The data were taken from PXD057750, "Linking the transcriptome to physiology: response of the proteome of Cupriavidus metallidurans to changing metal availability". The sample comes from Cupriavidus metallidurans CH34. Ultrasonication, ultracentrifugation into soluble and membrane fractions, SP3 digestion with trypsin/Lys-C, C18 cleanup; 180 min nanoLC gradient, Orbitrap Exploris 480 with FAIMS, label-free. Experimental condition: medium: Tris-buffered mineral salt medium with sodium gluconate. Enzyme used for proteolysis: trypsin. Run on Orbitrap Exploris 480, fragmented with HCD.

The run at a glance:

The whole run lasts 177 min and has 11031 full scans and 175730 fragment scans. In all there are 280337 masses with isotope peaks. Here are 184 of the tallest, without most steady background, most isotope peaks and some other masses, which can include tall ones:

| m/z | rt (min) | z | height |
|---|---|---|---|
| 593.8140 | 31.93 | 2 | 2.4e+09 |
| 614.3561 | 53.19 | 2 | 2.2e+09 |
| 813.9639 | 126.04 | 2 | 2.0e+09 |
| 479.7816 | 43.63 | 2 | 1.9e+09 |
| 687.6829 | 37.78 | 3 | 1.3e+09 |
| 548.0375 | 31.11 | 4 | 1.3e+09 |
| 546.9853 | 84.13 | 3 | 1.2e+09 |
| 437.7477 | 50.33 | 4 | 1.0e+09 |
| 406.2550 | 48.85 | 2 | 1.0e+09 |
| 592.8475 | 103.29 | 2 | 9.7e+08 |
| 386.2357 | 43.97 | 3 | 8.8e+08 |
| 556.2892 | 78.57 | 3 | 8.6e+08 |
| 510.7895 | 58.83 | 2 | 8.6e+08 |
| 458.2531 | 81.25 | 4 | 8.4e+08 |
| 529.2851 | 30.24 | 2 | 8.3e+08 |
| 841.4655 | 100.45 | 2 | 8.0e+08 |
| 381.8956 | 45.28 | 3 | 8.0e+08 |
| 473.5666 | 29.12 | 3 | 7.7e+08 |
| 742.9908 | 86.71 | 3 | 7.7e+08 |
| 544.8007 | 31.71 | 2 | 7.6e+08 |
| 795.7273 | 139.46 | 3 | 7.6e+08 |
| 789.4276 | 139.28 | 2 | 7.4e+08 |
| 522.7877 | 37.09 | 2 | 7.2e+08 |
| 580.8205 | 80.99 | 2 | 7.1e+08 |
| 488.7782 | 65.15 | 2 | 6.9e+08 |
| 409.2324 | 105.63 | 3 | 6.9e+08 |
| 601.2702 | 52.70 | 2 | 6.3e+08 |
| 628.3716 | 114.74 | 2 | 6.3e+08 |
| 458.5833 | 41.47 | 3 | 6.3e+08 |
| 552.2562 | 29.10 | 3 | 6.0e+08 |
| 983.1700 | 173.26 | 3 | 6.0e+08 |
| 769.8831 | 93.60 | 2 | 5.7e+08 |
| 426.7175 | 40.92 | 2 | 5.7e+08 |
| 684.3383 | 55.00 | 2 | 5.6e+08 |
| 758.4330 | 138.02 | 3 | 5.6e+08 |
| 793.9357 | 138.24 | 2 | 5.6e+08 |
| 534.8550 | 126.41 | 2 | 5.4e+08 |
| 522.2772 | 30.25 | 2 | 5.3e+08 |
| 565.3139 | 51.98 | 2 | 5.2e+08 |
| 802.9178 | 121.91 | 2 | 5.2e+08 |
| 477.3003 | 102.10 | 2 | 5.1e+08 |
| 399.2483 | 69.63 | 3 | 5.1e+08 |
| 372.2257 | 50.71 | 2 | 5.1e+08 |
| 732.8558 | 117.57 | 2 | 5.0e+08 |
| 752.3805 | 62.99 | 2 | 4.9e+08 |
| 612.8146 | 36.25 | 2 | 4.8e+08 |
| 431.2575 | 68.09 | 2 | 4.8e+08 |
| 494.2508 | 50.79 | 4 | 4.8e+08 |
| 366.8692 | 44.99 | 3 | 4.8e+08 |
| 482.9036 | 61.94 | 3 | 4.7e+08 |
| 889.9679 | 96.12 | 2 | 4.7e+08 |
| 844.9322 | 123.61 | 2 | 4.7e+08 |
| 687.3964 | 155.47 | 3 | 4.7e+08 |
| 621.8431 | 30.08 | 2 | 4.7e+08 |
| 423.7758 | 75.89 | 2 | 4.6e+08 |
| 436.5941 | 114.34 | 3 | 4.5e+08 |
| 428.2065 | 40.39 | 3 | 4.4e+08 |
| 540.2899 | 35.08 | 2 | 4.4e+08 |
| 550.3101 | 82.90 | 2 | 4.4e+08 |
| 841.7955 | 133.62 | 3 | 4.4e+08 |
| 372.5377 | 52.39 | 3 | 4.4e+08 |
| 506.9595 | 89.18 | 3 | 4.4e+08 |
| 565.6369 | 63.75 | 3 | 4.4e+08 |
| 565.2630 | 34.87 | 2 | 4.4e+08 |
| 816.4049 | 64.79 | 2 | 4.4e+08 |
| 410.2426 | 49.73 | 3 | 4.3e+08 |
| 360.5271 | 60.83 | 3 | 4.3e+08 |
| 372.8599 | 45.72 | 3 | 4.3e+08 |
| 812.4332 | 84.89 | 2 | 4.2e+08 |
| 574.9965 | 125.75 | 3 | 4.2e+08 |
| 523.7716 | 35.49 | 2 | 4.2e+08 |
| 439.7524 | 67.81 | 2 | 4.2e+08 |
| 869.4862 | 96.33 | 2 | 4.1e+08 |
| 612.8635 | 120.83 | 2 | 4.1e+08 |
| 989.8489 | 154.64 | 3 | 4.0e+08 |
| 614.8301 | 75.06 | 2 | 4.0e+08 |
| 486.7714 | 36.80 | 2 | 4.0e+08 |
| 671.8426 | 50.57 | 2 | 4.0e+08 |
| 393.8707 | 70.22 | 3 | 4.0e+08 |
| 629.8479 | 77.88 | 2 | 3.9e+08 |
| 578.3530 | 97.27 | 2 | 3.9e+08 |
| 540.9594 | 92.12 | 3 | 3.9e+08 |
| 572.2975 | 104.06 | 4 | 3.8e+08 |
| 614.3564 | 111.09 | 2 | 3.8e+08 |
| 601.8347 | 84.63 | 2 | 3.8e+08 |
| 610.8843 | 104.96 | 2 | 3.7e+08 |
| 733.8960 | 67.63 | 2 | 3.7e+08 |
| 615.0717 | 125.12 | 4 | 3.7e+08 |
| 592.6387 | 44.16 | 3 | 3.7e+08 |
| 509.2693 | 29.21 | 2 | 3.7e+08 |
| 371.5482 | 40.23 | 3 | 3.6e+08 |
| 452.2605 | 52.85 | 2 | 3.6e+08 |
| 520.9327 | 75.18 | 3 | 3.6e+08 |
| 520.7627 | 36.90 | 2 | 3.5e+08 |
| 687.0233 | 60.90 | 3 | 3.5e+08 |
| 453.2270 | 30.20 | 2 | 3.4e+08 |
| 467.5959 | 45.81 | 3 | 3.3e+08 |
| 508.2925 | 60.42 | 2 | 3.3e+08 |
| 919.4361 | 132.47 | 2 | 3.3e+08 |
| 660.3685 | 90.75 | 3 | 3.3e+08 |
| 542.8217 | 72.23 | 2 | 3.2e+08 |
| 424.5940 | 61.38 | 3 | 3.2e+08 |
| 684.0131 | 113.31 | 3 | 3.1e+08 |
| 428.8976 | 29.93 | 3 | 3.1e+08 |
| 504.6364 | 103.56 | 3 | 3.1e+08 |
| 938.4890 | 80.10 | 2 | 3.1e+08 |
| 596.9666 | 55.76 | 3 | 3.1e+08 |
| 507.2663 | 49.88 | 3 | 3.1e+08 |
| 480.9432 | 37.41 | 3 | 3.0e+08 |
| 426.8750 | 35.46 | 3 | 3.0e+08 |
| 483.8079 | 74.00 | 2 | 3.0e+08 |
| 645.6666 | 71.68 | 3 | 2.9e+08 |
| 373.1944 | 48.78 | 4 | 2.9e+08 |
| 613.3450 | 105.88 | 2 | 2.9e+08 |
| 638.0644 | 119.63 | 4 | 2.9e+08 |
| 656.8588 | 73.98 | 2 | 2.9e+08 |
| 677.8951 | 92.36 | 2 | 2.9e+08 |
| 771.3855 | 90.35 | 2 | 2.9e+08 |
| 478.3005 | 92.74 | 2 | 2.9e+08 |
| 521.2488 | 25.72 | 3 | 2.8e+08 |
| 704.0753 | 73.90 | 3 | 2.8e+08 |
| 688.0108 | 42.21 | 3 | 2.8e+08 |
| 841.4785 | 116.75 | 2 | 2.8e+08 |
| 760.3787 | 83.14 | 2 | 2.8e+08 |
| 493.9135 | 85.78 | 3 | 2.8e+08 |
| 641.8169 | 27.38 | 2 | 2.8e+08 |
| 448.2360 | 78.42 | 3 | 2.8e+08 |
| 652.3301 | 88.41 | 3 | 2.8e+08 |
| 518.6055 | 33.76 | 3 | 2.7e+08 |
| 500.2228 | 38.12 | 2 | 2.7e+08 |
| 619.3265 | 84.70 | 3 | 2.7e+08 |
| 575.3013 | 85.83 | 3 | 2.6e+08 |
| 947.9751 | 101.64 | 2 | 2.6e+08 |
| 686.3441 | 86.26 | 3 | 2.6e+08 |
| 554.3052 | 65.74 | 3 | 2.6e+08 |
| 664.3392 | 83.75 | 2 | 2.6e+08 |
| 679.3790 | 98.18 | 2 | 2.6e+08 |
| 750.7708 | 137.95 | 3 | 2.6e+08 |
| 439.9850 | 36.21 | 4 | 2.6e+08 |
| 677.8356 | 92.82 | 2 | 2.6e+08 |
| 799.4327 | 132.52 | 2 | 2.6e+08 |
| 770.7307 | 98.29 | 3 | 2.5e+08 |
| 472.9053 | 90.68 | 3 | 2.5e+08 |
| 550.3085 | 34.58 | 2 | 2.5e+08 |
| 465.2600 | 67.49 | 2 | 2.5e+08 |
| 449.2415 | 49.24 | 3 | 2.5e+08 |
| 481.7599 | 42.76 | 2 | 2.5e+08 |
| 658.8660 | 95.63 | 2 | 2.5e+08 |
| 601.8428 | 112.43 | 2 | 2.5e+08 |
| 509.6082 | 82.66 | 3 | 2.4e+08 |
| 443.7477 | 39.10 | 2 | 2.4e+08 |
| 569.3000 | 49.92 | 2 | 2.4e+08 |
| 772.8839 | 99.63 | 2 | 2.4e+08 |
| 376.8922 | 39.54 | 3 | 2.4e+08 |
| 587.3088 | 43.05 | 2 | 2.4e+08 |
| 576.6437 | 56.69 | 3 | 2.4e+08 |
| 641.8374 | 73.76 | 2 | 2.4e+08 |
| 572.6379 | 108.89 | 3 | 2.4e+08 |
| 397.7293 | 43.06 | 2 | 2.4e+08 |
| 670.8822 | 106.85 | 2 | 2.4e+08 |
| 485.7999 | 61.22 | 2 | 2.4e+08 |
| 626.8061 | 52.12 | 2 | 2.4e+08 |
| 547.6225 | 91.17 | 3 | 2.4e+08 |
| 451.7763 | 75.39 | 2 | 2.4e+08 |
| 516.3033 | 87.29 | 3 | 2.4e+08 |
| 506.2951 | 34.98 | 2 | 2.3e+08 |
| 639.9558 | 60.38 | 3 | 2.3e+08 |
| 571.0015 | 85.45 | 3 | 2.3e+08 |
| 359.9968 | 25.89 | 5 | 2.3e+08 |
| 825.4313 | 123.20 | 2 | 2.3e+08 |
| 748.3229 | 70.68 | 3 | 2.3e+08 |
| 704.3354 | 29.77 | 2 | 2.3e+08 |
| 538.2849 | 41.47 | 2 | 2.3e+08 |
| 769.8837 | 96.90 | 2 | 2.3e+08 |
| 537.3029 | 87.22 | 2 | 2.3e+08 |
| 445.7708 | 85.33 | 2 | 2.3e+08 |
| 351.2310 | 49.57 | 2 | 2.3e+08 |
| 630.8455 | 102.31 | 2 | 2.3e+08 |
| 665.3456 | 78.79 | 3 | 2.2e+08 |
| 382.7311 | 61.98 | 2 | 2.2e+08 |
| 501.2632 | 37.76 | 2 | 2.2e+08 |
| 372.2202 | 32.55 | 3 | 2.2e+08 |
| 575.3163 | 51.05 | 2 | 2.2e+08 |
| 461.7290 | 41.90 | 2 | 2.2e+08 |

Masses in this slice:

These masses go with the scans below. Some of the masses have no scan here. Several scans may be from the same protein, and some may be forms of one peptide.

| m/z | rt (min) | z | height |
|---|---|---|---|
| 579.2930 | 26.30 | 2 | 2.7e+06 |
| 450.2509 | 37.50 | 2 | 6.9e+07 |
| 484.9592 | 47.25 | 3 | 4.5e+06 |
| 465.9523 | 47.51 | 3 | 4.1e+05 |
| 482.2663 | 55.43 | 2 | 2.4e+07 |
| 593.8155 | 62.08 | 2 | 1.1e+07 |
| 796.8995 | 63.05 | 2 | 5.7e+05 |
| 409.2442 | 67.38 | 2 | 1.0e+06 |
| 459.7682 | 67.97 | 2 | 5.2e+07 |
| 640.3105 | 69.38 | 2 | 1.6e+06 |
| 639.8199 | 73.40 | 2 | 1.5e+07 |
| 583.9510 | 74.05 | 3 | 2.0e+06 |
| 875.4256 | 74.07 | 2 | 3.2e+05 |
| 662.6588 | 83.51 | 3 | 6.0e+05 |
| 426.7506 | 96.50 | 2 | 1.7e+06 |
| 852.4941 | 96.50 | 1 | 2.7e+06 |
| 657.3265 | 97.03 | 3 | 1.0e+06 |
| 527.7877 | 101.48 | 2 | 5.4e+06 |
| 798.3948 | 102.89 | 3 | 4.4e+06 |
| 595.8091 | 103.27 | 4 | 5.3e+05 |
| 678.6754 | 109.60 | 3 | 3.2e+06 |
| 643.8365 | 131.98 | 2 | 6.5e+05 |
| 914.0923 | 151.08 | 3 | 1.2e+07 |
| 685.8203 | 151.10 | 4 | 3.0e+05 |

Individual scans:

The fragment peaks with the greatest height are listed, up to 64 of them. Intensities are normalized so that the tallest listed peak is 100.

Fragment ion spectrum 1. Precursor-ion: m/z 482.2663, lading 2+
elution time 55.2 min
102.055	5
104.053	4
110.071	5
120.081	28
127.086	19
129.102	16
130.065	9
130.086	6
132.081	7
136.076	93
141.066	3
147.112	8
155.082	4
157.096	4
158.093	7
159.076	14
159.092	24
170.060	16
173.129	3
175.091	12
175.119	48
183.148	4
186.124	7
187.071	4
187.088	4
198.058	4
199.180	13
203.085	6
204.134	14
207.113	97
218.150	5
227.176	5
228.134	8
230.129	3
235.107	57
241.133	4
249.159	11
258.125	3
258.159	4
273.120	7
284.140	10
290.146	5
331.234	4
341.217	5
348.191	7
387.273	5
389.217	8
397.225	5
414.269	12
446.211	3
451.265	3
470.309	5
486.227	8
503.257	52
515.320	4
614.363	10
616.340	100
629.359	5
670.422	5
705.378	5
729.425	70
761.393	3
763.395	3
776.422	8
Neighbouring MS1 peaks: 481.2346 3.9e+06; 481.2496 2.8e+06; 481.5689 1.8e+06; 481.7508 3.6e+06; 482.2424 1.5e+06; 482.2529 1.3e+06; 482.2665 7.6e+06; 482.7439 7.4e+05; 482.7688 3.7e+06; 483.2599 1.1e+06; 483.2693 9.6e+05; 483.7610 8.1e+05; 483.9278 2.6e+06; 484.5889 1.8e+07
What each peak is: y1+ +R (175.119), y2+ +D (290.146), y3+ +V (389.217), y4+ +N (503.257), y5+ +L (616.340), y6+ +I (729.425), b2+ +AY (235.107), b3+ +I (348.191), y1-NH3+ (158.093), y2-NH3+ (273.120), y4-NH3+ (486.227), a2+ (207.113), internal-IL-CO (199.180), internal-IL (227.176), internal-LN (228.134), internal-ILN (341.217), Y immonium (136.076)
Best match: AYILNVDR - 99%
Protein: Transcription termination/antitermination protein NusA (nusA, Q1LLR5)

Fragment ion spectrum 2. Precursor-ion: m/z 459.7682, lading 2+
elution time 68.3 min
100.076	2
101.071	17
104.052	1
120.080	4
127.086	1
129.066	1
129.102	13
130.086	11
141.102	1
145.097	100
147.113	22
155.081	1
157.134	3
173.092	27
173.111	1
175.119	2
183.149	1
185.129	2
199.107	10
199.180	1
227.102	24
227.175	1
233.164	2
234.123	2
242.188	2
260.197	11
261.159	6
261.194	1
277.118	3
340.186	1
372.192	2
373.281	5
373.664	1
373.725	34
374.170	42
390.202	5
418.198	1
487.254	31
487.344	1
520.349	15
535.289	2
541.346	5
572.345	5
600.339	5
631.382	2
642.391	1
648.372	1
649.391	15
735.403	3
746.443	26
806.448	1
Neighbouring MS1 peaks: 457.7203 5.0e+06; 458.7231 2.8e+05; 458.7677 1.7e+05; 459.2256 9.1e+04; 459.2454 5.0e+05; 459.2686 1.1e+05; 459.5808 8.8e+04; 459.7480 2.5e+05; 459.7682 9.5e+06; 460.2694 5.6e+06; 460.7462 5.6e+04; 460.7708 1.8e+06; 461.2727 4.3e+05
What each peak is: y1+ +K (147.113), y2+ +I (260.197), y3+ +L (373.281), y4+ +F (520.349), y5+ +E (649.391), y6+ +P (746.443), y6++ (373.725), b2+ +TA (173.092), y1-H2O+ (129.102), y1-NH3+ (130.086), y2-H2O+ (242.188), y5-H2O+ (631.382), b2-H2O+ (155.081), a2+ (145.097), internal-PE-CO (199.107), internal-LI-CO (199.180), internal-PE (227.102), internal-LI (227.175), internal-FL-CO (233.164), internal-FL (261.159), internal-EF (277.118), internal-EFL-H2O (372.192), internal-PEF (374.170), internal-EFL (390.202), internal-PEFL (487.254), internal-PEFLI (600.339), F immonium (120.080)
Best match: TAPEFLIK - 99%
Protein: Transcription termination/antitermination protein NusA (nusA, Q1LLR5)
Likely interfering peptide: LASLMGSLK, charge 2, m/z 460.27; its peaks: b2+ (185.129), y5+ (535.289), y6+ (648.372), y7+ (735.403), y8+ (806.448)

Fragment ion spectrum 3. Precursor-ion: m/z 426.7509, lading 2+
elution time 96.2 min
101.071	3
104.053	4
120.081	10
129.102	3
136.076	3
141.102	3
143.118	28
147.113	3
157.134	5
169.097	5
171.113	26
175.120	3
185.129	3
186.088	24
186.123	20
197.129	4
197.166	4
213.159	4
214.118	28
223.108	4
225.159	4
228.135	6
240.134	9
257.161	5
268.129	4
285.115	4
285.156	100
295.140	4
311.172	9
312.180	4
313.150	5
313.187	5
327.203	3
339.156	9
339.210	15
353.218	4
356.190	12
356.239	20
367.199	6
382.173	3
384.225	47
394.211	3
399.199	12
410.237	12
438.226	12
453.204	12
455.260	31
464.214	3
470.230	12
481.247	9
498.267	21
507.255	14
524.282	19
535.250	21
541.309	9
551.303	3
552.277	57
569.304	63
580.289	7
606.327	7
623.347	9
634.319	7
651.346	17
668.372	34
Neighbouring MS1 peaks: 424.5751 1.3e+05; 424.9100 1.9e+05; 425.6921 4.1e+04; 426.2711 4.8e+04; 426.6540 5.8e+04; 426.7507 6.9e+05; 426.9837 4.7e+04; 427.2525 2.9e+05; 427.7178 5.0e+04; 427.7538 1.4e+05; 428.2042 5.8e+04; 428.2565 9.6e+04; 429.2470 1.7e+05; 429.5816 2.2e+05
What each peak is: y1+ +K (147.113), y3+ +HD (399.199), y5+ +VA (569.304), y5++ (285.156), y6+ +V (668.372), b2+ +IA (185.129), y1-H2O+ (129.102), y3-NH3+ (382.173), y4-NH3+ (453.204), y5-NH3+ (552.277), y6-NH3+ (651.346), a2+ (157.134)
Best match: IAVVAHDK - 90%
Protein: Transcription termination/antitermination protein NusA (nusA, Q1LLR5)

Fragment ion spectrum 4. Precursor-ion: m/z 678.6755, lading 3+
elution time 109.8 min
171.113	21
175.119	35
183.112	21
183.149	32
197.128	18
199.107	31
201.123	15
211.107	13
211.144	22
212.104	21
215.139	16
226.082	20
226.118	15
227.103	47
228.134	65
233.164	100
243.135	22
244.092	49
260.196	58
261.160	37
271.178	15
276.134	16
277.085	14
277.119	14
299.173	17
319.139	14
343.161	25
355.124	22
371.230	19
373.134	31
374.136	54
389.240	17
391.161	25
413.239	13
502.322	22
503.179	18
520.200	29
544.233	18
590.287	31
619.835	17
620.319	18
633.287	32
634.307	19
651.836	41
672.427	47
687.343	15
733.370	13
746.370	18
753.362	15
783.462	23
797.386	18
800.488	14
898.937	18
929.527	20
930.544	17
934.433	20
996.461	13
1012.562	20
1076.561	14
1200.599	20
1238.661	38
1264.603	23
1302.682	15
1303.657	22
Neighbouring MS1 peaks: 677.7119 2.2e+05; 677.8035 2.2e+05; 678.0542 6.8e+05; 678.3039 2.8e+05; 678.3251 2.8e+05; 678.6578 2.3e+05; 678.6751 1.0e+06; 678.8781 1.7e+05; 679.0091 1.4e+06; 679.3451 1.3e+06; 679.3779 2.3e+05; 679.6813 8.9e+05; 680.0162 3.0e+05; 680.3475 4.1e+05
What each peak is: y2+ +IK (260.196), y3+ +E (389.240), y4+ +L (502.322), y6+ +GL (672.427), y7+ +Q (800.488), y8+ +E (929.527), y9+ +M[+15.9949] (1076.561), y11++ +PE (651.836), b2+ +LF (261.160), b5+ +ENE (633.287), y3-H2O+ (371.230), y7-NH3+ (783.462), y9-CH4SO+ (1012.562), y11-CH4SO+ (1238.661), y11-CH4SO++ (619.835), a2+ (233.164), internal-QGL (299.173), internal-NEV (343.161), internal-ENE-H2O (355.124), internal-ENE (373.134), internal-PEM[+15.9949] (374.136), internal-FEN (391.161), internal-GLLE (413.239), internal-PEM[+15.9949]E (503.179), internal-FENE (520.200)
Best match: LFENEVPEM[+15.9949]EQGLLEIK - 99%
Protein: Transcription termination/antitermination protein NusA (nusA, Q1LLR5)

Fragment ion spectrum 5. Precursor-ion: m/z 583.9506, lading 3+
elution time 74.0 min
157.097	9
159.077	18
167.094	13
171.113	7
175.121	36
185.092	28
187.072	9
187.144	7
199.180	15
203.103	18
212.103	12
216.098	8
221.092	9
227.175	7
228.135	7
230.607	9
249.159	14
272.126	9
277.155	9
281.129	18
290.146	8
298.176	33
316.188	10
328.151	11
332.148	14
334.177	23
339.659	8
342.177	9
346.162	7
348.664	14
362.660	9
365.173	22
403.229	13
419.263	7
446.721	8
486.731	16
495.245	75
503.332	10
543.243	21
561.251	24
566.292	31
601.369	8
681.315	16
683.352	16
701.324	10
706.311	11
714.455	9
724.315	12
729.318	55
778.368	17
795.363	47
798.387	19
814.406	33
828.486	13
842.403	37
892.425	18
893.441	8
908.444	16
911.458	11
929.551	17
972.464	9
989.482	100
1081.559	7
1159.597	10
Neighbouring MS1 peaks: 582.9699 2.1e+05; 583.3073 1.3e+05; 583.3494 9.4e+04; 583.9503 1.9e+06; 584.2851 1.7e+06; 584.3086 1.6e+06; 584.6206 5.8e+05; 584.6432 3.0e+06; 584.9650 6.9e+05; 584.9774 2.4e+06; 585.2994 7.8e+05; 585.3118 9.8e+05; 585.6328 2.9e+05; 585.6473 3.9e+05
What each peak is: y1+ +R (175.121), y2+ +D (290.146), y3+ +L (403.229), y4+ +Y (566.292), y5+ +D (681.315), y6+ +N (795.363), y7+ +L (908.444), b2+ +DA (187.072), b6+ (729.318), b7+ +I (842.403), a2+ (159.077), a6+ (701.324), a7+ (814.406)
Best match: DAEREQILNDYLDR - 99%
Protein: Transcription termination/antitermination protein NusA (nusA, Q1LLR5)
Likely interfering peptide: TTLLYGIPNC[+57.0215]DTVKR, charge 3, m/z 584.31; its peaks: b2+ (203.103), b3+ (316.188), y4+ (503.332), y7+ (892.425), y8+ (989.482), y10+ (1159.597)

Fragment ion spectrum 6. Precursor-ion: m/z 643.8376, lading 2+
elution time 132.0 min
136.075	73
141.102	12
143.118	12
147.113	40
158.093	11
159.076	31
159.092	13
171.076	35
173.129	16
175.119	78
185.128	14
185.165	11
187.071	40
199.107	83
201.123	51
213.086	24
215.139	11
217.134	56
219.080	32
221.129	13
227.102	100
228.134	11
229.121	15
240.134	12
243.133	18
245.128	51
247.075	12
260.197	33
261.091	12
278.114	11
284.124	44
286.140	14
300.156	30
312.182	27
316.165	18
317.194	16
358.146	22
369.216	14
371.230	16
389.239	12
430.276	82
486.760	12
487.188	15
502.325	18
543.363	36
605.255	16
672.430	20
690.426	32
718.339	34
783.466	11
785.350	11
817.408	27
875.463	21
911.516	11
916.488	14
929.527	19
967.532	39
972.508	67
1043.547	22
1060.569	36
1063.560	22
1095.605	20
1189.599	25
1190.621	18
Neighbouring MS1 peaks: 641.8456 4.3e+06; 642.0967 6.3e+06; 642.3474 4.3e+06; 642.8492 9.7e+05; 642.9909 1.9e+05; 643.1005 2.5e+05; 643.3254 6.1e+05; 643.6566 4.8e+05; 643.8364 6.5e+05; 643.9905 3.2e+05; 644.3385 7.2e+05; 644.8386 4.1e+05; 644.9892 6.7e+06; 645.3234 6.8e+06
Against scan 4, the neutral mass is about 747.34 Da lighter. Shared peaks include scan 4's y2+, y3+, y4+, y6+ and y8+.
What each peak is: y1+ +K (147.113), y2+ +I (260.197), y3+ +E (389.239), y4+ +L (502.325), y6+ +GL (672.430), y8+ +EQ (929.527), y9+ +M (1060.569), y10+ +E (1189.599), b2+ +PE (227.102), b3+ +M (358.146), b4+ +E (487.188), b7+ +QGL (785.350), y3-H2O+ (371.230), y7-NH3+ (783.466), y8-H2O+ (911.516), y9-NH3+ (1043.547), a2+ (199.107)
Best match: PEMEQGLLEIK - 99%
Protein: Transcription termination/antitermination protein NusA (nusA, Q1LLR5)

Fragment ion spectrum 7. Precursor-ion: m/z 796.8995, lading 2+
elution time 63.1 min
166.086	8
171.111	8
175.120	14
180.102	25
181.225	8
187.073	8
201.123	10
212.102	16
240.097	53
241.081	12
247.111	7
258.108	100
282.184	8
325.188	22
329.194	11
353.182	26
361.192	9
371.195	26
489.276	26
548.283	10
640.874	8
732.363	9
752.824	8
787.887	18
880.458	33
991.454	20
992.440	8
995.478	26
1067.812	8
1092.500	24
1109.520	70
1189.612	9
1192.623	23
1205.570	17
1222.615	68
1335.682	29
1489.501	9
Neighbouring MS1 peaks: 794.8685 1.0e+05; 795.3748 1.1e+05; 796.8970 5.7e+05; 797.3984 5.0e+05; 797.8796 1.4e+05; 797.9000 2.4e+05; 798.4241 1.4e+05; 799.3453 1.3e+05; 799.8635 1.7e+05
What each peak is: y4+ (489.276), y7+ +YLD (880.458), y8+ +D (995.478), y9+ +N (1109.520), y10+ +L (1222.615), y11+ +I (1335.682), b2+ +EQ (258.108), b3+ +I (371.195), y9-NH3+ (1092.500), y10-NH3+ (1205.570), b2-H2O+ (240.097), b2-NH3+ (241.081), b3-H2O+ (353.182), precursor-H2O++ (787.887), internal-YLDR (548.283)
Best match: EQILNDYLDRGEK - 99%
Protein: Transcription termination/antitermination protein NusA (nusA, Q1LLR5)

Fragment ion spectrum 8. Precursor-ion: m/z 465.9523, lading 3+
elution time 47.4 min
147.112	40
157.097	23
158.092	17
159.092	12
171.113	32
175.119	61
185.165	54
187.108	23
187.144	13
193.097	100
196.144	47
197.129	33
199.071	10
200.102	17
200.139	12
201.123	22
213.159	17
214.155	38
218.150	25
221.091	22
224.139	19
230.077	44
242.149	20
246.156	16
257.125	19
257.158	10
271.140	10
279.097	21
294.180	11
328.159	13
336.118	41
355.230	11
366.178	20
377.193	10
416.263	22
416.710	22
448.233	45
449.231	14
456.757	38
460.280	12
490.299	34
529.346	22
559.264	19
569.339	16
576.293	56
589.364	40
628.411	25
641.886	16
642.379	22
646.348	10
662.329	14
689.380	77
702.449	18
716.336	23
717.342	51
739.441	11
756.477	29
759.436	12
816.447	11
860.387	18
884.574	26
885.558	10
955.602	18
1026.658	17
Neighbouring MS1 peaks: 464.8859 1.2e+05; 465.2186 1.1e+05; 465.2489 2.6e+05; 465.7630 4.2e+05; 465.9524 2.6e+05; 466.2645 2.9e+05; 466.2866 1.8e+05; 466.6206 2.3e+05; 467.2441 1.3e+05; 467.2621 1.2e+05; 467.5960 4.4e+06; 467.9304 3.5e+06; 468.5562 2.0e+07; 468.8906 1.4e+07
What each peak is: y1+ +R (175.119), y3+ +LQ (416.263), y4+ +I (529.346), y5+ +V (628.411), y6+ +Q (756.477), y7+ +K (884.574), y8+ +A (955.602), y9+ +A (1026.658), y12++ +GAQ (641.886), b2+ +IG (171.113), b3+ +A (242.149), y1-NH3+ (158.092), y6-NH3+ (739.441), y10-NH3++ (569.339), b3-H2O+ (224.139), a3+ (214.155), precursor-NH3+++ (460.280), internal-GAQ (257.125), internal-AQA (271.140), internal-GAQA (328.159)
Best match: IGAQAAKQVILQR - 99%
Protein: Transcription termination/antitermination protein NusA (nusA, Q1LLR5)

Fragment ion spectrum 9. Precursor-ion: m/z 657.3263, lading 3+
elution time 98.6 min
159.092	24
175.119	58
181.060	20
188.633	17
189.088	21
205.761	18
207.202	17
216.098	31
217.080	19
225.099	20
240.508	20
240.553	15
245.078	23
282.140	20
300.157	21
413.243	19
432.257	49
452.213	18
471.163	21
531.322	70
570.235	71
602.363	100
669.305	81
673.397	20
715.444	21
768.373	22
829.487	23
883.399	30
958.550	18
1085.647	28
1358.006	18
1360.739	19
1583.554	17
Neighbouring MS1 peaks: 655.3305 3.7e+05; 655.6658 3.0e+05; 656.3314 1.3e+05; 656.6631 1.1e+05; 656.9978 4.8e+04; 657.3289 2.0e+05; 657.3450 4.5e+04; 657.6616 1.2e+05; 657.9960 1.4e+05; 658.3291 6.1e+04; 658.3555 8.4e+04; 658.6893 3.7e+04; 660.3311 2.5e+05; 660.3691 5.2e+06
What each peak is: y1+ +R (175.119), y4+ +SIG (432.257), y5+ +V (531.322), y6+ +A (602.363), y7+ +L (715.444), y8+ +N (829.487), b2+ +HS (225.099), b4+ +MD (471.163), b5+ +V (570.235), b6+ +V (669.305), b7+ +V (768.373), b8+ +D (883.399), internal-DE-CO (217.080), internal-DE (245.078), internal-DVVV (413.243)
Best match: HSMDVVVDEENLAVSIGR - 99%
Protein: Transcription termination/antitermination protein NusA (nusA, Q1LLR5)

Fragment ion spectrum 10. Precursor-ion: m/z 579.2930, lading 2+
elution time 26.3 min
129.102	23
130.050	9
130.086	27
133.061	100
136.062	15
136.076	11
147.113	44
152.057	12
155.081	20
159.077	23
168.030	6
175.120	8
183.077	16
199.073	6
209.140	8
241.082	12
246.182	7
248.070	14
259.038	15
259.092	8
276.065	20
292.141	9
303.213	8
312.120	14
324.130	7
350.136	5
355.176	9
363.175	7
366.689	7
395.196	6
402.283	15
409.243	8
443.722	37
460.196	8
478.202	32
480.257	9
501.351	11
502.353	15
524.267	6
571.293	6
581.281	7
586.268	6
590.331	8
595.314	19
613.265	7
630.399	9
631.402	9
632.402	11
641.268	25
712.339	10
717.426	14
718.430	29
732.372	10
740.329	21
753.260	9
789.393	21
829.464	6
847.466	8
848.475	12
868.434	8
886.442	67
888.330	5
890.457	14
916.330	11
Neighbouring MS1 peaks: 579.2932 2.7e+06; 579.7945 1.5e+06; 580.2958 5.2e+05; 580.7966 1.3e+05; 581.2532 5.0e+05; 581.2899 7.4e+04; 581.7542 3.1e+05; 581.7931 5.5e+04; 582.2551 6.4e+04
What each peak is: y1+ +K (147.113), y2+ +R (303.213), y3+ +V (402.283), y4+ +V (501.351), y5+ +E (630.399), y6+ +S (717.426), b2+ +[-17.0265]-QA (183.077), b3+ +E (312.120), y1-H2O+ (129.102), y1-NH3+ (130.086), a2+ (155.081)
Best match: [-17.0265]-QAEESEVVRK - 99%
Protein: Transcription termination/antitermination protein NusA (nusA, Q1LLR5)

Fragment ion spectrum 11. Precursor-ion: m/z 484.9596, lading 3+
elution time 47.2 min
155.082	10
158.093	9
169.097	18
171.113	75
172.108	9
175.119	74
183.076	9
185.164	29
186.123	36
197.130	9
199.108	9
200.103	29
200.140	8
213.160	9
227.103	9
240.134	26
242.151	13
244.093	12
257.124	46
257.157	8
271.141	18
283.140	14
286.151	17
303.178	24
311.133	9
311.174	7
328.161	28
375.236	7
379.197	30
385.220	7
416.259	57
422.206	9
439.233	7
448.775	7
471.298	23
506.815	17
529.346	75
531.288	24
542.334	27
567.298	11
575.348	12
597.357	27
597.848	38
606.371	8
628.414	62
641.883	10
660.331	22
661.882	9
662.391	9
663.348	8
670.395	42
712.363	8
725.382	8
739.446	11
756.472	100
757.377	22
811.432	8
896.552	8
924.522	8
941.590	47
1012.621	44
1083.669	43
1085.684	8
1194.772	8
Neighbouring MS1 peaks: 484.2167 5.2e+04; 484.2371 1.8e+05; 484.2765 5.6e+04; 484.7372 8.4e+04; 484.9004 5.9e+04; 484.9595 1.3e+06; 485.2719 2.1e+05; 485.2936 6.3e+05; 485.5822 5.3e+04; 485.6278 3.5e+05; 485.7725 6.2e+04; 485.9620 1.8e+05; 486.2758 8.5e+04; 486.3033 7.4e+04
Compared with scan 8, this peptide measures about 57.02 Da heavier. Shared peaks include scan 8's b2+, b3+, y1+, y3+, y4+, y5+ and y6+. Shifted by that mass, divided by the ion's charge: that scan's y7+ to 941.590, y8+ to 1012.621, y9+ to 1083.669, y12++ to 670.395.
What each peak is: y1+ +R (175.119), y2+ +Q (303.178), y3+ +L (416.259), y4+ +I (529.346), y5+ +V (628.414), y6+ +Q (756.472), y7+ +K[+57.0215] (941.590), y7++ (471.298), y8+ +A (1012.621), y8++ (506.815), y9+ +A (1083.669), y9++ (542.334), y10++ +Q (606.371), y11++ +A (641.883), y12++ +G (670.395), b2+ +IG (171.113), b3+ +A (242.151), b9+ (924.522), y1-NH3+ (158.093), y2-NH3+ (286.151), y6-NH3+ (739.446), y10-NH3++ (597.848), y12-NH3++ (661.882), internal-AQ-CO (172.108), internal-VI-CO (185.164), internal-AQ (200.103), internal-VI (213.160), internal-GAQ (257.124), internal-AQA (271.141), internal-GAQA (328.161), internal-AK[+57.0215]Q (385.220)
Best match: IGAQAAK[+57.0215]QVILQR - 90%
Protein: Transcription termination/antitermination protein NusA (nusA, Q1LLR5)

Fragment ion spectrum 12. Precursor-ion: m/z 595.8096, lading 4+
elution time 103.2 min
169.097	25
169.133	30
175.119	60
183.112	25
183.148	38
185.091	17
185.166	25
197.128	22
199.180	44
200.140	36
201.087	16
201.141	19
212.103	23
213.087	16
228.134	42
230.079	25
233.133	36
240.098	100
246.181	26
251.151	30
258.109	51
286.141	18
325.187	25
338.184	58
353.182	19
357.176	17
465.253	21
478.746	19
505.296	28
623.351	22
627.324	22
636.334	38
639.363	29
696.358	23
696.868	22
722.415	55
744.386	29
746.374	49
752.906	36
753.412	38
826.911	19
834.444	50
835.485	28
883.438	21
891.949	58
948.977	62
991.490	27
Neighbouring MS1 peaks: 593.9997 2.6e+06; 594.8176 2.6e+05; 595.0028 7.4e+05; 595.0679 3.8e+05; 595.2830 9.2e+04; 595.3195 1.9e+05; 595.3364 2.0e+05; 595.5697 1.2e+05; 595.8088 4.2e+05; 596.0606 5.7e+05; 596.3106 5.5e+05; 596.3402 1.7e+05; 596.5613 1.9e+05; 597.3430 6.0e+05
What each peak is: y2+ +VK (246.181), y5+ +TGT (505.296), y6+ +M (636.334), y12++ (696.358), y13++ +L (752.906), y14++ +Y (834.444), y15++ +D (891.949), y16++ +N (948.977), b2+ +EQ (258.109), y13-NH3++ (744.386), y15-NH3++ (883.438), b2-H2O+ (240.098), b3-H2O+ (353.182), y13++ isotope (753.412)
Best match: EQILNDYLDRGEK[+57.0215]IMTGTVK - 35%
Protein: Transcription termination/antitermination protein NusA (nusA, Q1LLR5), if the peptide is right

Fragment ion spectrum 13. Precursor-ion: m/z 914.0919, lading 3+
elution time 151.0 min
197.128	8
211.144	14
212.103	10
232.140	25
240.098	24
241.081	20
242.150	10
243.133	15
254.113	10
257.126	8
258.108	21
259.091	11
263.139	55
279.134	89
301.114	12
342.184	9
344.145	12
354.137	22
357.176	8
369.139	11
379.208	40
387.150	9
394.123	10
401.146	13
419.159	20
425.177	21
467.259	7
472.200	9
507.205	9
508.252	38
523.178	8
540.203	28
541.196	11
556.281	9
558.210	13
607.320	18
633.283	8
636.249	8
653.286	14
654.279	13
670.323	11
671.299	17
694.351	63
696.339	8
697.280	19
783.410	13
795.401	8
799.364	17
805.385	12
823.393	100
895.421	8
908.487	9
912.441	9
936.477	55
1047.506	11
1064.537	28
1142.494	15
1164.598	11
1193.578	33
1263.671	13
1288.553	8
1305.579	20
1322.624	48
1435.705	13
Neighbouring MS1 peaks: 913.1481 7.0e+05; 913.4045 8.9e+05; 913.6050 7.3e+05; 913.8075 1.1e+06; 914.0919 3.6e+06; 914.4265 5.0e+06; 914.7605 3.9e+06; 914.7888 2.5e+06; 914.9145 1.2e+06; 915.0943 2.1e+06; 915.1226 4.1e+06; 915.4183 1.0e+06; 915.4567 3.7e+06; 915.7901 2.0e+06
What each peak is: y2+ +GR (232.140), y3+ +F (379.208), y4+ +E (508.252), y5+ +V (607.320), y6+ +S (694.351), y7+ +E (823.393), y8+ +I (936.477), y9+ +Q (1064.537), y10+ +E (1193.578), y11+ +E (1322.624), y12+ +I (1435.705), b2+ +EQ (258.108), b5+ +NAD (558.210), b6+ +I (671.299), b7+ +Q (799.364), b8+ +L (912.441), b10+ +DD (1142.494), y7-H2O+ (805.385), y9-NH3+ (1047.506), b2-H2O+ (240.098), b2-NH3+ (241.081), b3-H2O+ (354.137), b4-H2O+ (425.177), b5-H2O+ (540.203), b6-H2O+ (653.286), b6-NH3+ (654.279), b8-NH3+ (895.421), internal-IQ (242.150), internal-IE (243.133), internal-EE (259.091), internal-NAD (301.114), internal-LDD (344.145), internal-DIQ (357.176), internal-EEQ-H2O (369.139), internal-EEQ (387.150), internal-DDY (394.123), internal-QLDD (472.200), internal-LDDY (507.205)
Best match: EQNADIQLDDYIEEQIESVEFGR - 99%
Protein: Transcription termination/antitermination protein NusA (nusA, Q1LLR5)

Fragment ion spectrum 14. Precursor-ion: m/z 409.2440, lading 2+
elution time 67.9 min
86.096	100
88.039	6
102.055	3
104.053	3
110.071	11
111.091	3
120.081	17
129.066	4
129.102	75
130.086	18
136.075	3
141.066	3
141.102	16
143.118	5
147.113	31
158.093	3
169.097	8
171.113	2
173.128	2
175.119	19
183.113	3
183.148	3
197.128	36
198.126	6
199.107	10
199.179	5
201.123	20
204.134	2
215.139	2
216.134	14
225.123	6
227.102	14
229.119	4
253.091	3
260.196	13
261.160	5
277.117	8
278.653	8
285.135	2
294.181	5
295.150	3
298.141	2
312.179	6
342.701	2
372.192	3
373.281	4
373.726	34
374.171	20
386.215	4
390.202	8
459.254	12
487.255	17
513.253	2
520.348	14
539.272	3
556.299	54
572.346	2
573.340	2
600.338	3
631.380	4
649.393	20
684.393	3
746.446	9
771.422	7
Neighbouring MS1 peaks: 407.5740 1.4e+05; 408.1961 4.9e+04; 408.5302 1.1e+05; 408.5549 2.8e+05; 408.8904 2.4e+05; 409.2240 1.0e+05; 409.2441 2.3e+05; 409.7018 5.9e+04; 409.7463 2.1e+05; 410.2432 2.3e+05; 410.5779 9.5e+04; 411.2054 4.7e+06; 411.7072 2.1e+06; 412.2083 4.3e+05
Against scan 2, this peptide measures about 101.05 Da lighter. Recurring here: scan 2's y1+, y2+, y3+, y4+, y5+, y6+ and y6++.
What each peak is: y1+ +K (147.113), y2+ +I (260.196), y3+ +L (373.281), y4+ +F (520.348), y5+ +E (649.393), y6+ +P (746.446), y6++ (373.726), b2+ +AP (169.097), b3+ +E (298.141), y1-H2O+ (129.102), y1-NH3+ (130.086), y5-H2O+ (631.380), a2+ (141.102), internal-EFL-H2O (372.192), internal-PEF (374.171), internal-EFL (390.202), internal-PEFL (487.255), internal-PEFLI (600.338), L/I immonium (86.096), E immonium (102.055), F immonium (120.081)
Best match: APEFLIK - 99%
Protein: Transcription termination/antitermination protein NusA (nusA, Q1LLR5)

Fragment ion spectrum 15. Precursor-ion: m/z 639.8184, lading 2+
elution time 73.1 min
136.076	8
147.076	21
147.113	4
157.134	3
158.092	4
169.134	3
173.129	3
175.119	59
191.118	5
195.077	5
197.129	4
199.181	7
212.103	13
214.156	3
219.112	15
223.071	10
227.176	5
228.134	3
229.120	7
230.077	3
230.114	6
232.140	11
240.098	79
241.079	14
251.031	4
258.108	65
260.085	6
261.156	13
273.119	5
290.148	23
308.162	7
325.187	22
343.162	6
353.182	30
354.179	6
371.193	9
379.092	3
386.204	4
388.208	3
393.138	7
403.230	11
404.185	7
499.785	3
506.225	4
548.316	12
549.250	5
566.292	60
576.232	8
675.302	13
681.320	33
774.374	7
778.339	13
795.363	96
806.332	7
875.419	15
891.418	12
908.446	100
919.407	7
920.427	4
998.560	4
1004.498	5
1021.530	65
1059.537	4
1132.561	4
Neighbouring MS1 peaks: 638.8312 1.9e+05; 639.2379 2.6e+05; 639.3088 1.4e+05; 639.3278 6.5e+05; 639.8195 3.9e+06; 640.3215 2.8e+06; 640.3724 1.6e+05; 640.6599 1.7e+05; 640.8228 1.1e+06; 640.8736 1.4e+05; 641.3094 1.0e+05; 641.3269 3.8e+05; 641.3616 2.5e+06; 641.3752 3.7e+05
Compared with scan 7, the neutral mass is about 314.16 Da lighter. The peaks in common include scan 7's b2+ and b3+. Shifted by that mass: scan 7's y4+ to 175.119 (y1+ here), y7+ to 566.292 (y4+ here), y8+ to 681.320 (y5+ here), y9+ to 795.363 (y6+ here), y10+ to 908.446 (y7+ here).
What each peak is: y1+ +R (175.119), y2+ +D (290.148), y3+ +L (403.230), y4+ +Y (566.292), y5+ +D (681.320), y6+ +N (795.363), y7+ +L (908.446), y8+ +I (1021.530), b2+ +EQ (258.108), b3+ +I (371.193), y1-NH3+ (158.092), y2-NH3+ (273.119), y3-NH3+ (386.204), y6-NH3+ (778.339), y7-NH3+ (891.418), y8-NH3+ (1004.498), y9-NH3+ (1132.561), b2-H2O+ (240.098), b2-NH3+ (241.079), b3-H2O+ (353.182), a2+ (230.114), internal-IL-CO (199.181), internal-IL (227.176), internal-LN (228.134), internal-LD (229.120), internal-ND (230.077), internal-LND (343.162), internal-NDY (393.138), internal-LNDY (506.225), Y immonium (136.076)
Best match: EQILNDYLDR - 99%
Protein: Transcription termination/antitermination protein NusA (nusA, Q1LLR5)

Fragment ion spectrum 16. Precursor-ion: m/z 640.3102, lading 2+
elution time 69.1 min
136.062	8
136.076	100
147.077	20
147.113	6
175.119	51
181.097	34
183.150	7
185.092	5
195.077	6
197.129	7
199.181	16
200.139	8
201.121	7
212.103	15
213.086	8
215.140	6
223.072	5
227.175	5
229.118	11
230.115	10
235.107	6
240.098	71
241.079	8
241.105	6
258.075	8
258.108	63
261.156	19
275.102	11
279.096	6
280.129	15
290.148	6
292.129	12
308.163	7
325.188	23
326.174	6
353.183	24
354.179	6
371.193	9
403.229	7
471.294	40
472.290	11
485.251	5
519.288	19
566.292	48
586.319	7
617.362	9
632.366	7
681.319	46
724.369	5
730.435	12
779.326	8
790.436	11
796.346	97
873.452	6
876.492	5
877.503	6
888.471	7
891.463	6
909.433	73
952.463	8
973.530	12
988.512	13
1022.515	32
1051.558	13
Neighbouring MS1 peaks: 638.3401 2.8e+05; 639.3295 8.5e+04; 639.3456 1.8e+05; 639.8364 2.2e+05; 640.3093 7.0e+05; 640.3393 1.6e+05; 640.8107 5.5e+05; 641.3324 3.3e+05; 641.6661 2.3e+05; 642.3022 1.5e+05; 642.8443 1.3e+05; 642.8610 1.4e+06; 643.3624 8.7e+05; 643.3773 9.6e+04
Against scan 15, this peptide measures about 0.98 Da heavier. Recurring here: that scan's b2+, b3+, y1+, y2+, y3+, y4+ and y5+. Moved by the same mass: that scan's y6+ to 796.346, y7+ to 909.433, y8+ to 1022.515.
What each peak is: y1+ +R (175.119), y2+ +D (290.148), y3+ +L (403.229), y4+ +Y (566.292), y5+ +D (681.319), y6+ +N[+0.9840] (796.346), y7+ +L (909.433), y8+ +I (1022.515), b2+ +EQ (258.108), b3+ +I (371.193), y6-NH3+ (779.326), b2-H2O+ (240.098), b2-NH3+ (241.079), b3-H2O+ (353.183), a2+ (230.115), internal-IL-CO (199.181), internal-LN[+0.9840]-CO (201.121), internal-IL (227.175), internal-LN[+0.9840] (229.118), internal-DY (279.096), Y immonium (136.076)
Best match: EQILN[+0.9840]DYLDR - 99%
Protein: Transcription termination/antitermination protein NusA (nusA, Q1LLR5)

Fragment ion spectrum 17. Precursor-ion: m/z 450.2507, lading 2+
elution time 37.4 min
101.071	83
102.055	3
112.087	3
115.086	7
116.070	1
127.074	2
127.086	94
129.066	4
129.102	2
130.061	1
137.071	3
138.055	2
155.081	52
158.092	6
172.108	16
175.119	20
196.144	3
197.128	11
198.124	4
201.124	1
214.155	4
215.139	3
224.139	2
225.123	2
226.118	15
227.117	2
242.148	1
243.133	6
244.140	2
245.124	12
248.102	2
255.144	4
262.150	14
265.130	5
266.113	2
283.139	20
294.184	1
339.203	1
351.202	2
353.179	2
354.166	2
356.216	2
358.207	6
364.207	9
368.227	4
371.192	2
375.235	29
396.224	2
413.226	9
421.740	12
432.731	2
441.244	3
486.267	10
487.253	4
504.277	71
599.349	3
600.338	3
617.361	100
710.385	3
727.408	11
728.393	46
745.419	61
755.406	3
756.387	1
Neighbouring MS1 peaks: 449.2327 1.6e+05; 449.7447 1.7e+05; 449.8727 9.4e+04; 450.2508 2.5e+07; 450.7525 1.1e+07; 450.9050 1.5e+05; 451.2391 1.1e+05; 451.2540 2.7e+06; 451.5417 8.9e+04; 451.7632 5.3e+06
What each peak is: y1+ +R (175.119), y2+ +S (262.150), y3+ +L (375.235), y4+ +E (504.277), y5+ +I (617.361), y6+ +Q (745.419), y7++ +P (421.740), b2+ +GP (155.081), b3+ +Q (283.139), b4+ +I (396.224), y1-NH3+ (158.092), y2-H2O+ (244.140), y2-NH3+ (245.124), y3-NH3+ (358.207), y4-H2O+ (486.267), y4-NH3+ (487.253), y5-H2O+ (599.349), y5-NH3+ (600.338), y6-H2O+ (727.408), y6-NH3+ (728.393), y6-H2O++ (364.207), y7-NH3++ (413.226), b2-H2O+ (137.071), b3-H2O+ (265.130), b3-NH3+ (266.113), a2+ (127.086), a3+ (255.144), a4+ (368.227), precursor-H2O++ (441.244), internal-PQ-CO (198.124), internal-LS (201.124), internal-QI-CO (214.155), internal-IE-CO (215.139), internal-IE-H2O (225.123), internal-PQ (226.118), internal-QI (242.148), internal-IE (243.133), internal-PQI (339.203), internal-QIE-H2O (353.179), internal-IEL (356.216), internal-QIE (371.192), Q immonium (101.071), E immonium (102.055), R-NH3 immonium (112.087)
Best match: GPQIELSR - 99%
Protein: Transcription termination/antitermination protein NusA (nusA, Q1LLR5)

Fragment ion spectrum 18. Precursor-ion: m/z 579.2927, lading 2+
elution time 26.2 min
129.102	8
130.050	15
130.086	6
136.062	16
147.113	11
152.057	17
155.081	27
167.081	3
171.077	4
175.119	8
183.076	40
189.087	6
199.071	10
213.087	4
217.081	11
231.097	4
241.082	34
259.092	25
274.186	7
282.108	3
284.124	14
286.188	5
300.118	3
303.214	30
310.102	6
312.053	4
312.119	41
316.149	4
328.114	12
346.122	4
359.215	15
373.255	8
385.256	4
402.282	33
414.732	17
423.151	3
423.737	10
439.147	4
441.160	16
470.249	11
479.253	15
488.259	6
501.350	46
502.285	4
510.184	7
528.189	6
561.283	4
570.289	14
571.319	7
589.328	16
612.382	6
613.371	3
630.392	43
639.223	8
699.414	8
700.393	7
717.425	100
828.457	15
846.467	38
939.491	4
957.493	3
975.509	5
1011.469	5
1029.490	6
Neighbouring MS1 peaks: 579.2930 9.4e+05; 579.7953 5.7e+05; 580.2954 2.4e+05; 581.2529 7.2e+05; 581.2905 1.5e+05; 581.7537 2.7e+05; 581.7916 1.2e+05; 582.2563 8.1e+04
The same precursor as scan 10 and at about the same time. Recurring here: scan 10's b2+, b3+, y1+, y2+, y3+, y4+, y5+ and y6+.
What each peak is: y1+ +K (147.113), y2+ +R (303.214), y3+ +V (402.282), y4+ +V (501.350), y5+ +E (630.392), y6+ +S (717.425), y6++ (359.215), y7+ +E (846.467), y7++ (423.737), y8+ +E (975.509), y8++ (488.259), b2+ +[-17.0265]-QA (183.076), b3+ +E (312.119), b4+ +E (441.160), b5+ +S (528.189), b9+ (1011.469), y1-H2O+ (129.102), y1-NH3+ (130.086), y2-NH3+ (286.188), y3-NH3+ (385.256), y5-H2O+ (612.382), y5-NH3+ (613.371), y6-H2O+ (699.414), y6-NH3+ (700.393), y7-H2O+ (828.457), y7-H2O++ (414.732), y8-H2O+ (957.493), y8-H2O++ (479.253), b4-H2O+ (423.151), b5-H2O+ (510.184), b6-H2O+ (639.223), a2+ (155.081), a3+ (284.124), precursor-H2O++ (570.289), internal-ES-CO (189.087), internal-ES-H2O (199.071), internal-ES (217.081), internal-EE-CO (231.097), internal-EE-H2O (241.082), internal-EE (259.092), internal-SEV (316.149), internal-EES-H2O (328.114), internal-EES (346.122)
Best match: [-17.0265]-QAEESEVVRK - 99%
Protein: Transcription termination/antitermination protein NusA (nusA, Q1LLR5)

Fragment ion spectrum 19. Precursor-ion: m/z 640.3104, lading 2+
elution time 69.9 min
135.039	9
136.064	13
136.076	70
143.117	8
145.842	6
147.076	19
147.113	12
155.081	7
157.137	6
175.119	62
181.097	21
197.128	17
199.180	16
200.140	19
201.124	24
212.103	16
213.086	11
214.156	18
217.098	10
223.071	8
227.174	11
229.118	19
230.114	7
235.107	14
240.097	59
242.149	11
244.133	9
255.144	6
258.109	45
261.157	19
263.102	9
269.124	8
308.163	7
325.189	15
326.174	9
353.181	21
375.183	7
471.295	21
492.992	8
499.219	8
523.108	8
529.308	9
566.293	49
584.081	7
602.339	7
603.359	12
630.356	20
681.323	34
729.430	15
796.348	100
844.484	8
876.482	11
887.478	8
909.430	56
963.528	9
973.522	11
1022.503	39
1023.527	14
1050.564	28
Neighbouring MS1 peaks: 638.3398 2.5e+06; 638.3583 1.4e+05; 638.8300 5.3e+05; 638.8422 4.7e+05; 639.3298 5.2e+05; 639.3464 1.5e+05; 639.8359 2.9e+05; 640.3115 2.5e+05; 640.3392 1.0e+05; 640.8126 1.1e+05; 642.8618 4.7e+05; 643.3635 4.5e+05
Same precursor as scan 16. Shared peaks include that scan's b2+, y1+, y4+, y5+, y6+ and y7+.
What each peak is: y1+ +R (175.119), y4+ +YLD (566.293), y5+ +D (681.323), y6+ +N[+0.9840] (796.348), y7+ +L (909.430), b2+ +EQ (258.109), b2-H2O+ (240.097), b3-H2O+ (353.181), a2+ (230.114), internal-IL-CO (199.180), internal-LN[+0.9840]-CO (201.124), internal-QI-CO (214.156), internal-IL (227.174), internal-LN[+0.9840] (229.118), internal-QI (242.149), Y immonium (136.076)
Best match: EQILN[+0.9840]DYLDR - 99%
Protein: Transcription termination/antitermination protein NusA (nusA, Q1LLR5)

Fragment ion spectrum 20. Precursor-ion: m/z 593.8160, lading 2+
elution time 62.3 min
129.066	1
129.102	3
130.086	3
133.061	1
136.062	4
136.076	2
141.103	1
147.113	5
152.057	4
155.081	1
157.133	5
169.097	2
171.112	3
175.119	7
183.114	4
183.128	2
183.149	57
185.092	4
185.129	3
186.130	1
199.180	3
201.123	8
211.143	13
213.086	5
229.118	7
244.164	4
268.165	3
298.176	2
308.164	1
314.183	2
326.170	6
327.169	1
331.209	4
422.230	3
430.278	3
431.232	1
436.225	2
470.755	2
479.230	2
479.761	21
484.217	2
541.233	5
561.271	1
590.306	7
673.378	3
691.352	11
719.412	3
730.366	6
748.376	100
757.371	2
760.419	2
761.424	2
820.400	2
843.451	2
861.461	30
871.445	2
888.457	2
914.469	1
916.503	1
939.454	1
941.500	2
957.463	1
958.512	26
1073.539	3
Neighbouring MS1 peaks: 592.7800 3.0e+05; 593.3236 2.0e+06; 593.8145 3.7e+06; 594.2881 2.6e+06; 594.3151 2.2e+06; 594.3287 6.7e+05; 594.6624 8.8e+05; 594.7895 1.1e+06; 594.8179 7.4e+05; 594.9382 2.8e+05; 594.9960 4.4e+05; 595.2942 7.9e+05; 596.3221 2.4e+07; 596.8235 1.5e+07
What each peak is: y1+ +R (175.119), y3+ +GV (331.209), y4+ +V (430.278), y5+ +C[+57.0215] (590.306), y6+ +T (691.352), y7+ +G (748.376), y8+ +I (861.461), y8++ (431.232), y9+ +P (958.512), y9++ (479.761), y10+ +D (1073.539), b2+ +ID (229.118), b3+ +P (326.170), y3-NH3+ (314.183), y7-H2O+ (730.366), y8-H2O+ (843.451), y8-H2O++ (422.230), y9-H2O++ (470.755), b3-H2O+ (308.164), a2+ (201.123), a3+ (298.176), internal-IG (171.112), internal-PI-CO (183.149), internal-DP-CO (185.092), internal-PI (211.143), internal-DP (213.086), internal-PIG (268.165)
Best match: IDPIGTC[+57.0215]VGVR - 99%
Protein: Transcription termination/antitermination protein NusA (nusA, Q1LLR5)

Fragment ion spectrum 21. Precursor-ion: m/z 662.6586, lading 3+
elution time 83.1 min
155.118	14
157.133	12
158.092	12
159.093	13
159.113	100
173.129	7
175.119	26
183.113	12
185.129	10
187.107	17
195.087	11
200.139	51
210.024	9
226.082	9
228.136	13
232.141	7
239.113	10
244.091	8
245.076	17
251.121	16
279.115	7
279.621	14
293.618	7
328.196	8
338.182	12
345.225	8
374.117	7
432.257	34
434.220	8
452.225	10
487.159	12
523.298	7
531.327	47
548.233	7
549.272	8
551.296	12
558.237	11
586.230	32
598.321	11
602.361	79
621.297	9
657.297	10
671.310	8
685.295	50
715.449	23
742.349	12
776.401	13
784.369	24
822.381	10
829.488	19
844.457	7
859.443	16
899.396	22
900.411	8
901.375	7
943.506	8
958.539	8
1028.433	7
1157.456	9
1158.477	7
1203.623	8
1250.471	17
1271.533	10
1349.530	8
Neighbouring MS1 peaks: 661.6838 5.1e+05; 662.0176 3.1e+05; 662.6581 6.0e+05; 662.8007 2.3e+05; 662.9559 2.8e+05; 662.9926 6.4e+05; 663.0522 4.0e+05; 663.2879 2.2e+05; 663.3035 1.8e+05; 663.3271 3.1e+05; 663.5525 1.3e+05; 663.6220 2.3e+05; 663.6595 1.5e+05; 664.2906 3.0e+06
Against scan 9, the neutral mass is about 16.00 Da heavier. The peaks in common include that scan's y1+, y4+, y5+, y6+, y7+ and y8+. Moved by the same mass: scan 9's b4+ to 487.159, b5+ to 586.230, b6+ to 685.295, b7+ to 784.369, b8+ to 899.396.
What each peak is: y1+ +R (175.119), y2+ +G (232.141), y3+ +I (345.225), y4+ +S (432.257), y5+ +V (531.327), y6+ +A (602.361), y7+ +L (715.449), y8+ +N (829.488), y9+ +E (958.539), b4+ (487.159), b5+ +V (586.230), b5++ (293.618), b6+ +V (685.295), b7+ +V (784.369), b8+ +D (899.396), b9+ +E (1028.433), b11+ +EN (1271.533), y1-NH3+ (158.092), y3-NH3+ (328.196), b6-CH4SO+ (621.297), a5+ (558.237), internal-LA-CO (157.133), internal-VS-CO (159.113), internal-LA (185.129), internal-VS (187.107), internal-NL-CO (200.139), internal-EN-H2O (226.082), internal-NL (228.136), internal-EN (244.091), internal-DE (245.076), internal-DEE (374.117)
Best match: HSM[+15.9949]DVVVDEENLAVSIGR - 99%
Protein: Transcription termination/antitermination protein NusA (nusA, Q1LLR5)

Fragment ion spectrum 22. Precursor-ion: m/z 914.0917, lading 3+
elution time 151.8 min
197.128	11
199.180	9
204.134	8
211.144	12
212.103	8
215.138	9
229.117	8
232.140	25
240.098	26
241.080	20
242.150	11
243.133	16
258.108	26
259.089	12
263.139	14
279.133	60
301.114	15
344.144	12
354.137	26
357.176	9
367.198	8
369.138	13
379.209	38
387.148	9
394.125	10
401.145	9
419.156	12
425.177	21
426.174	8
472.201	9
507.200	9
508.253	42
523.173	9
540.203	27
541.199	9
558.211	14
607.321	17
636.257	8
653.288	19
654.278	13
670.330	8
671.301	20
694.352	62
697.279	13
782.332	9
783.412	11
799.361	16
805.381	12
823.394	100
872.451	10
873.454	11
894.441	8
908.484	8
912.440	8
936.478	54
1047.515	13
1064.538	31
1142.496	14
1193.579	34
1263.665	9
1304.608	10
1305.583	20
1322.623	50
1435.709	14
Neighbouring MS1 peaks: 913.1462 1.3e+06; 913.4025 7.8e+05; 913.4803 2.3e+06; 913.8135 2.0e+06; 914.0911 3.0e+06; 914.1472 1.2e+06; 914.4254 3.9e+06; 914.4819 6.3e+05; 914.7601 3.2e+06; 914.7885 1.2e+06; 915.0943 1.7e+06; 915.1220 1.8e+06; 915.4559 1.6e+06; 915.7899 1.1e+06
Same precursor as scan 13. Recurring here: that scan's y5+, y6+, y7+, y8+, y9+, y10+, y11+ and y12+.
What each peak is: y2+ +GR (232.140), y3+ +F (379.209), y4+ +E (508.253), y5+ +V (607.321), y6+ +S (694.352), y7+ +E (823.394), y8+ +I (936.478), y9+ +Q (1064.538), y10+ +E (1193.579), y11+ +E (1322.623), y12+ +I (1435.709), b2+ +EQ (258.108), b5+ +NAD (558.211), b6+ +I (671.301), b7+ +Q (799.361), b8+ +L (912.440), b10+ +DD (1142.496), y7-H2O+ (805.381), y9-NH3+ (1047.515), y11-H2O+ (1304.608), b2-H2O+ (240.098), b2-NH3+ (241.080), b3-H2O+ (354.137), b4-H2O+ (425.177), b5-H2O+ (540.203), b6-H2O+ (653.288), b6-NH3+ (654.278), b7-NH3+ (782.332), internal-IE-CO (215.138), internal-DI (229.117), internal-IQ (242.150), internal-IE (243.133), internal-NAD (301.114), internal-LDD (344.144), internal-DIQ (357.176), internal-EEQ-H2O (369.138), internal-EEQ (387.148), internal-DDY (394.125), internal-QLDD (472.201)
Best match: EQNADIQLDDYIEEQIESVEFGR - 99%
Protein: Transcription termination/antitermination protein NusA (nusA, Q1LLR5)

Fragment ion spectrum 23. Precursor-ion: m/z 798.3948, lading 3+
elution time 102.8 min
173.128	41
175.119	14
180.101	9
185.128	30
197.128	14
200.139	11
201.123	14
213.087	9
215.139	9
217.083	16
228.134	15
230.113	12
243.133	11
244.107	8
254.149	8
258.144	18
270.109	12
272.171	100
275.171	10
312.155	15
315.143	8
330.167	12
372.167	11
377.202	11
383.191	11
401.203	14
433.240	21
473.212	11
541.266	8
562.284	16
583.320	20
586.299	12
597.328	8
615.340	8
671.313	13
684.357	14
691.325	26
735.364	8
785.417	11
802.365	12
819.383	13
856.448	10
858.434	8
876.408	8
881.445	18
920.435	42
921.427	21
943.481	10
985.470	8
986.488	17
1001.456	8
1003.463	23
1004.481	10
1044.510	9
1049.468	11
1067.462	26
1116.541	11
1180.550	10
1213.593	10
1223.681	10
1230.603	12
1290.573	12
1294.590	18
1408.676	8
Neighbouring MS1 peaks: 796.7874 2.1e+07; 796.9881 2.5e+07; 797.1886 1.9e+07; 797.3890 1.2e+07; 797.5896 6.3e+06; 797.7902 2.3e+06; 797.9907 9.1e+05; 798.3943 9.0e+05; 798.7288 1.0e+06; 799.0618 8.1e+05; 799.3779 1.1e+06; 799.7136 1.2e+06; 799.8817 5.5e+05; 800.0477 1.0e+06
What each peak is: y2+ +QK (275.171), y4+ +SA (433.240), y5+ +E (562.284), y6+ +E (691.325), y7+ +Q (819.383), y8+ +T (920.435), y9+ +M[+15.9949] (1067.462), y10+ +I (1180.550), y11+ +N (1294.590), b2+ +LA (185.128), b4+ +SE (401.203), b6+ +LT (615.340), b8+ +GW (858.434), b9+ +Q (986.488), y2-NH3+ (258.144), y9-CH4SO+ (1003.463), y11-CH4SO+ (1230.603), b3-H2O+ (254.149), b4-H2O+ (383.191), b6-H2O+ (597.328), internal-SEL-H2O (312.155), internal-SEL (330.167), internal-GWQ (372.167), internal-TGWQ (473.212)
Best match: LASELTGWQINIM[+15.9949]TQEESAQK - 99%
Protein: Transcription termination/antitermination protein NusA (nusA, Q1LLR5)
Likely interfering peptide: STTPHFPIYMDYSATTPVDPR, charge 3, m/z 799.38; its peaks: y1+ (175.119), y2+ (272.171), y5+ (583.320), b6+ (671.313), y7+ (785.417), y8+ (856.448), b8+ (881.445), y9+ (943.481), b9+ (1044.510), b11+ (1290.573)

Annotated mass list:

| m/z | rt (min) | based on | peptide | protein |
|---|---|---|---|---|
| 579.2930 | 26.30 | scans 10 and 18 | [-17.0265]-QAEESEVVRK | nusA |
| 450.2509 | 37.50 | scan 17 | GPQIELSR | nusA |
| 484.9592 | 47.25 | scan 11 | IGAQAAK[+57.0215]QVILQR | nusA |
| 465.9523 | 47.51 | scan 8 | IGAQAAKQVILQR | nusA |
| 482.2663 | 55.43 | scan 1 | AYILNVDR | nusA |
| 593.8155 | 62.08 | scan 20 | IDPIGTC[+57.0215]VGVR | nusA |
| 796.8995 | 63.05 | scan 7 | EQILNDYLDRGEK | nusA |
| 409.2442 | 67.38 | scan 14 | APEFLIK | nusA |
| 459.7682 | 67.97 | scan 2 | TAPEFLIK | nusA |
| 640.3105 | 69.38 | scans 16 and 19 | EQILN[+0.9840]DYLDR | nusA |
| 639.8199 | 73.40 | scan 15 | EQILNDYLDR | nusA |
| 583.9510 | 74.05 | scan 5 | DAEREQILNDYLDR | nusA |
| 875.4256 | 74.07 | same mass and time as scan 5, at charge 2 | DAEREQILNDYLDR | nusA |
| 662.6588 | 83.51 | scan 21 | HSM[+15.9949]DVVVDEENLAVSIGR | nusA |
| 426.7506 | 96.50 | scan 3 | IAVVAHDK | nusA |
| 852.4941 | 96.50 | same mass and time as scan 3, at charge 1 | IAVVAHDK | nusA |
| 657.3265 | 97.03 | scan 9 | HSMDVVVDEENLAVSIGR | nusA |
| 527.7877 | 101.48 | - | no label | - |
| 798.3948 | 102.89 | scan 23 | LASELTGWQINIM[+15.9949]TQEESAQK | nusA |
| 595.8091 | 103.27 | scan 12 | EQILNDYLDRGEK[+57.0215]IMTGTVK (only a guess) | nusA, if the peptide is right |
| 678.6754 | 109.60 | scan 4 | LFENEVPEM[+15.9949]EQGLLEIK | nusA |
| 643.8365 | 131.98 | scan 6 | PEMEQGLLEIK | nusA |
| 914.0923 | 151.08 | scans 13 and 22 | EQNADIQLDDYIEEQIESVEFGR | nusA |
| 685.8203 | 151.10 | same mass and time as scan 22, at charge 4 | EQNADIQLDDYIEEQIESVEFGR | nusA |

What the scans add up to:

- Scans 1, 2, 3, 4, 5, 6, 7, 8, 9, 10, 11, 13, 14, 15, 16, 17, 18, 19, 20, 21, 22 and 23: 16 peptides of Transcription termination/antitermination protein NusA (nusA, Q1LLR5). These scans cover residues 85-120, 123-139, 183-190, 194-226, 238-245, 247-257, 305-322 and 329-359 of its 491 residues. Scan 12 may belong here too.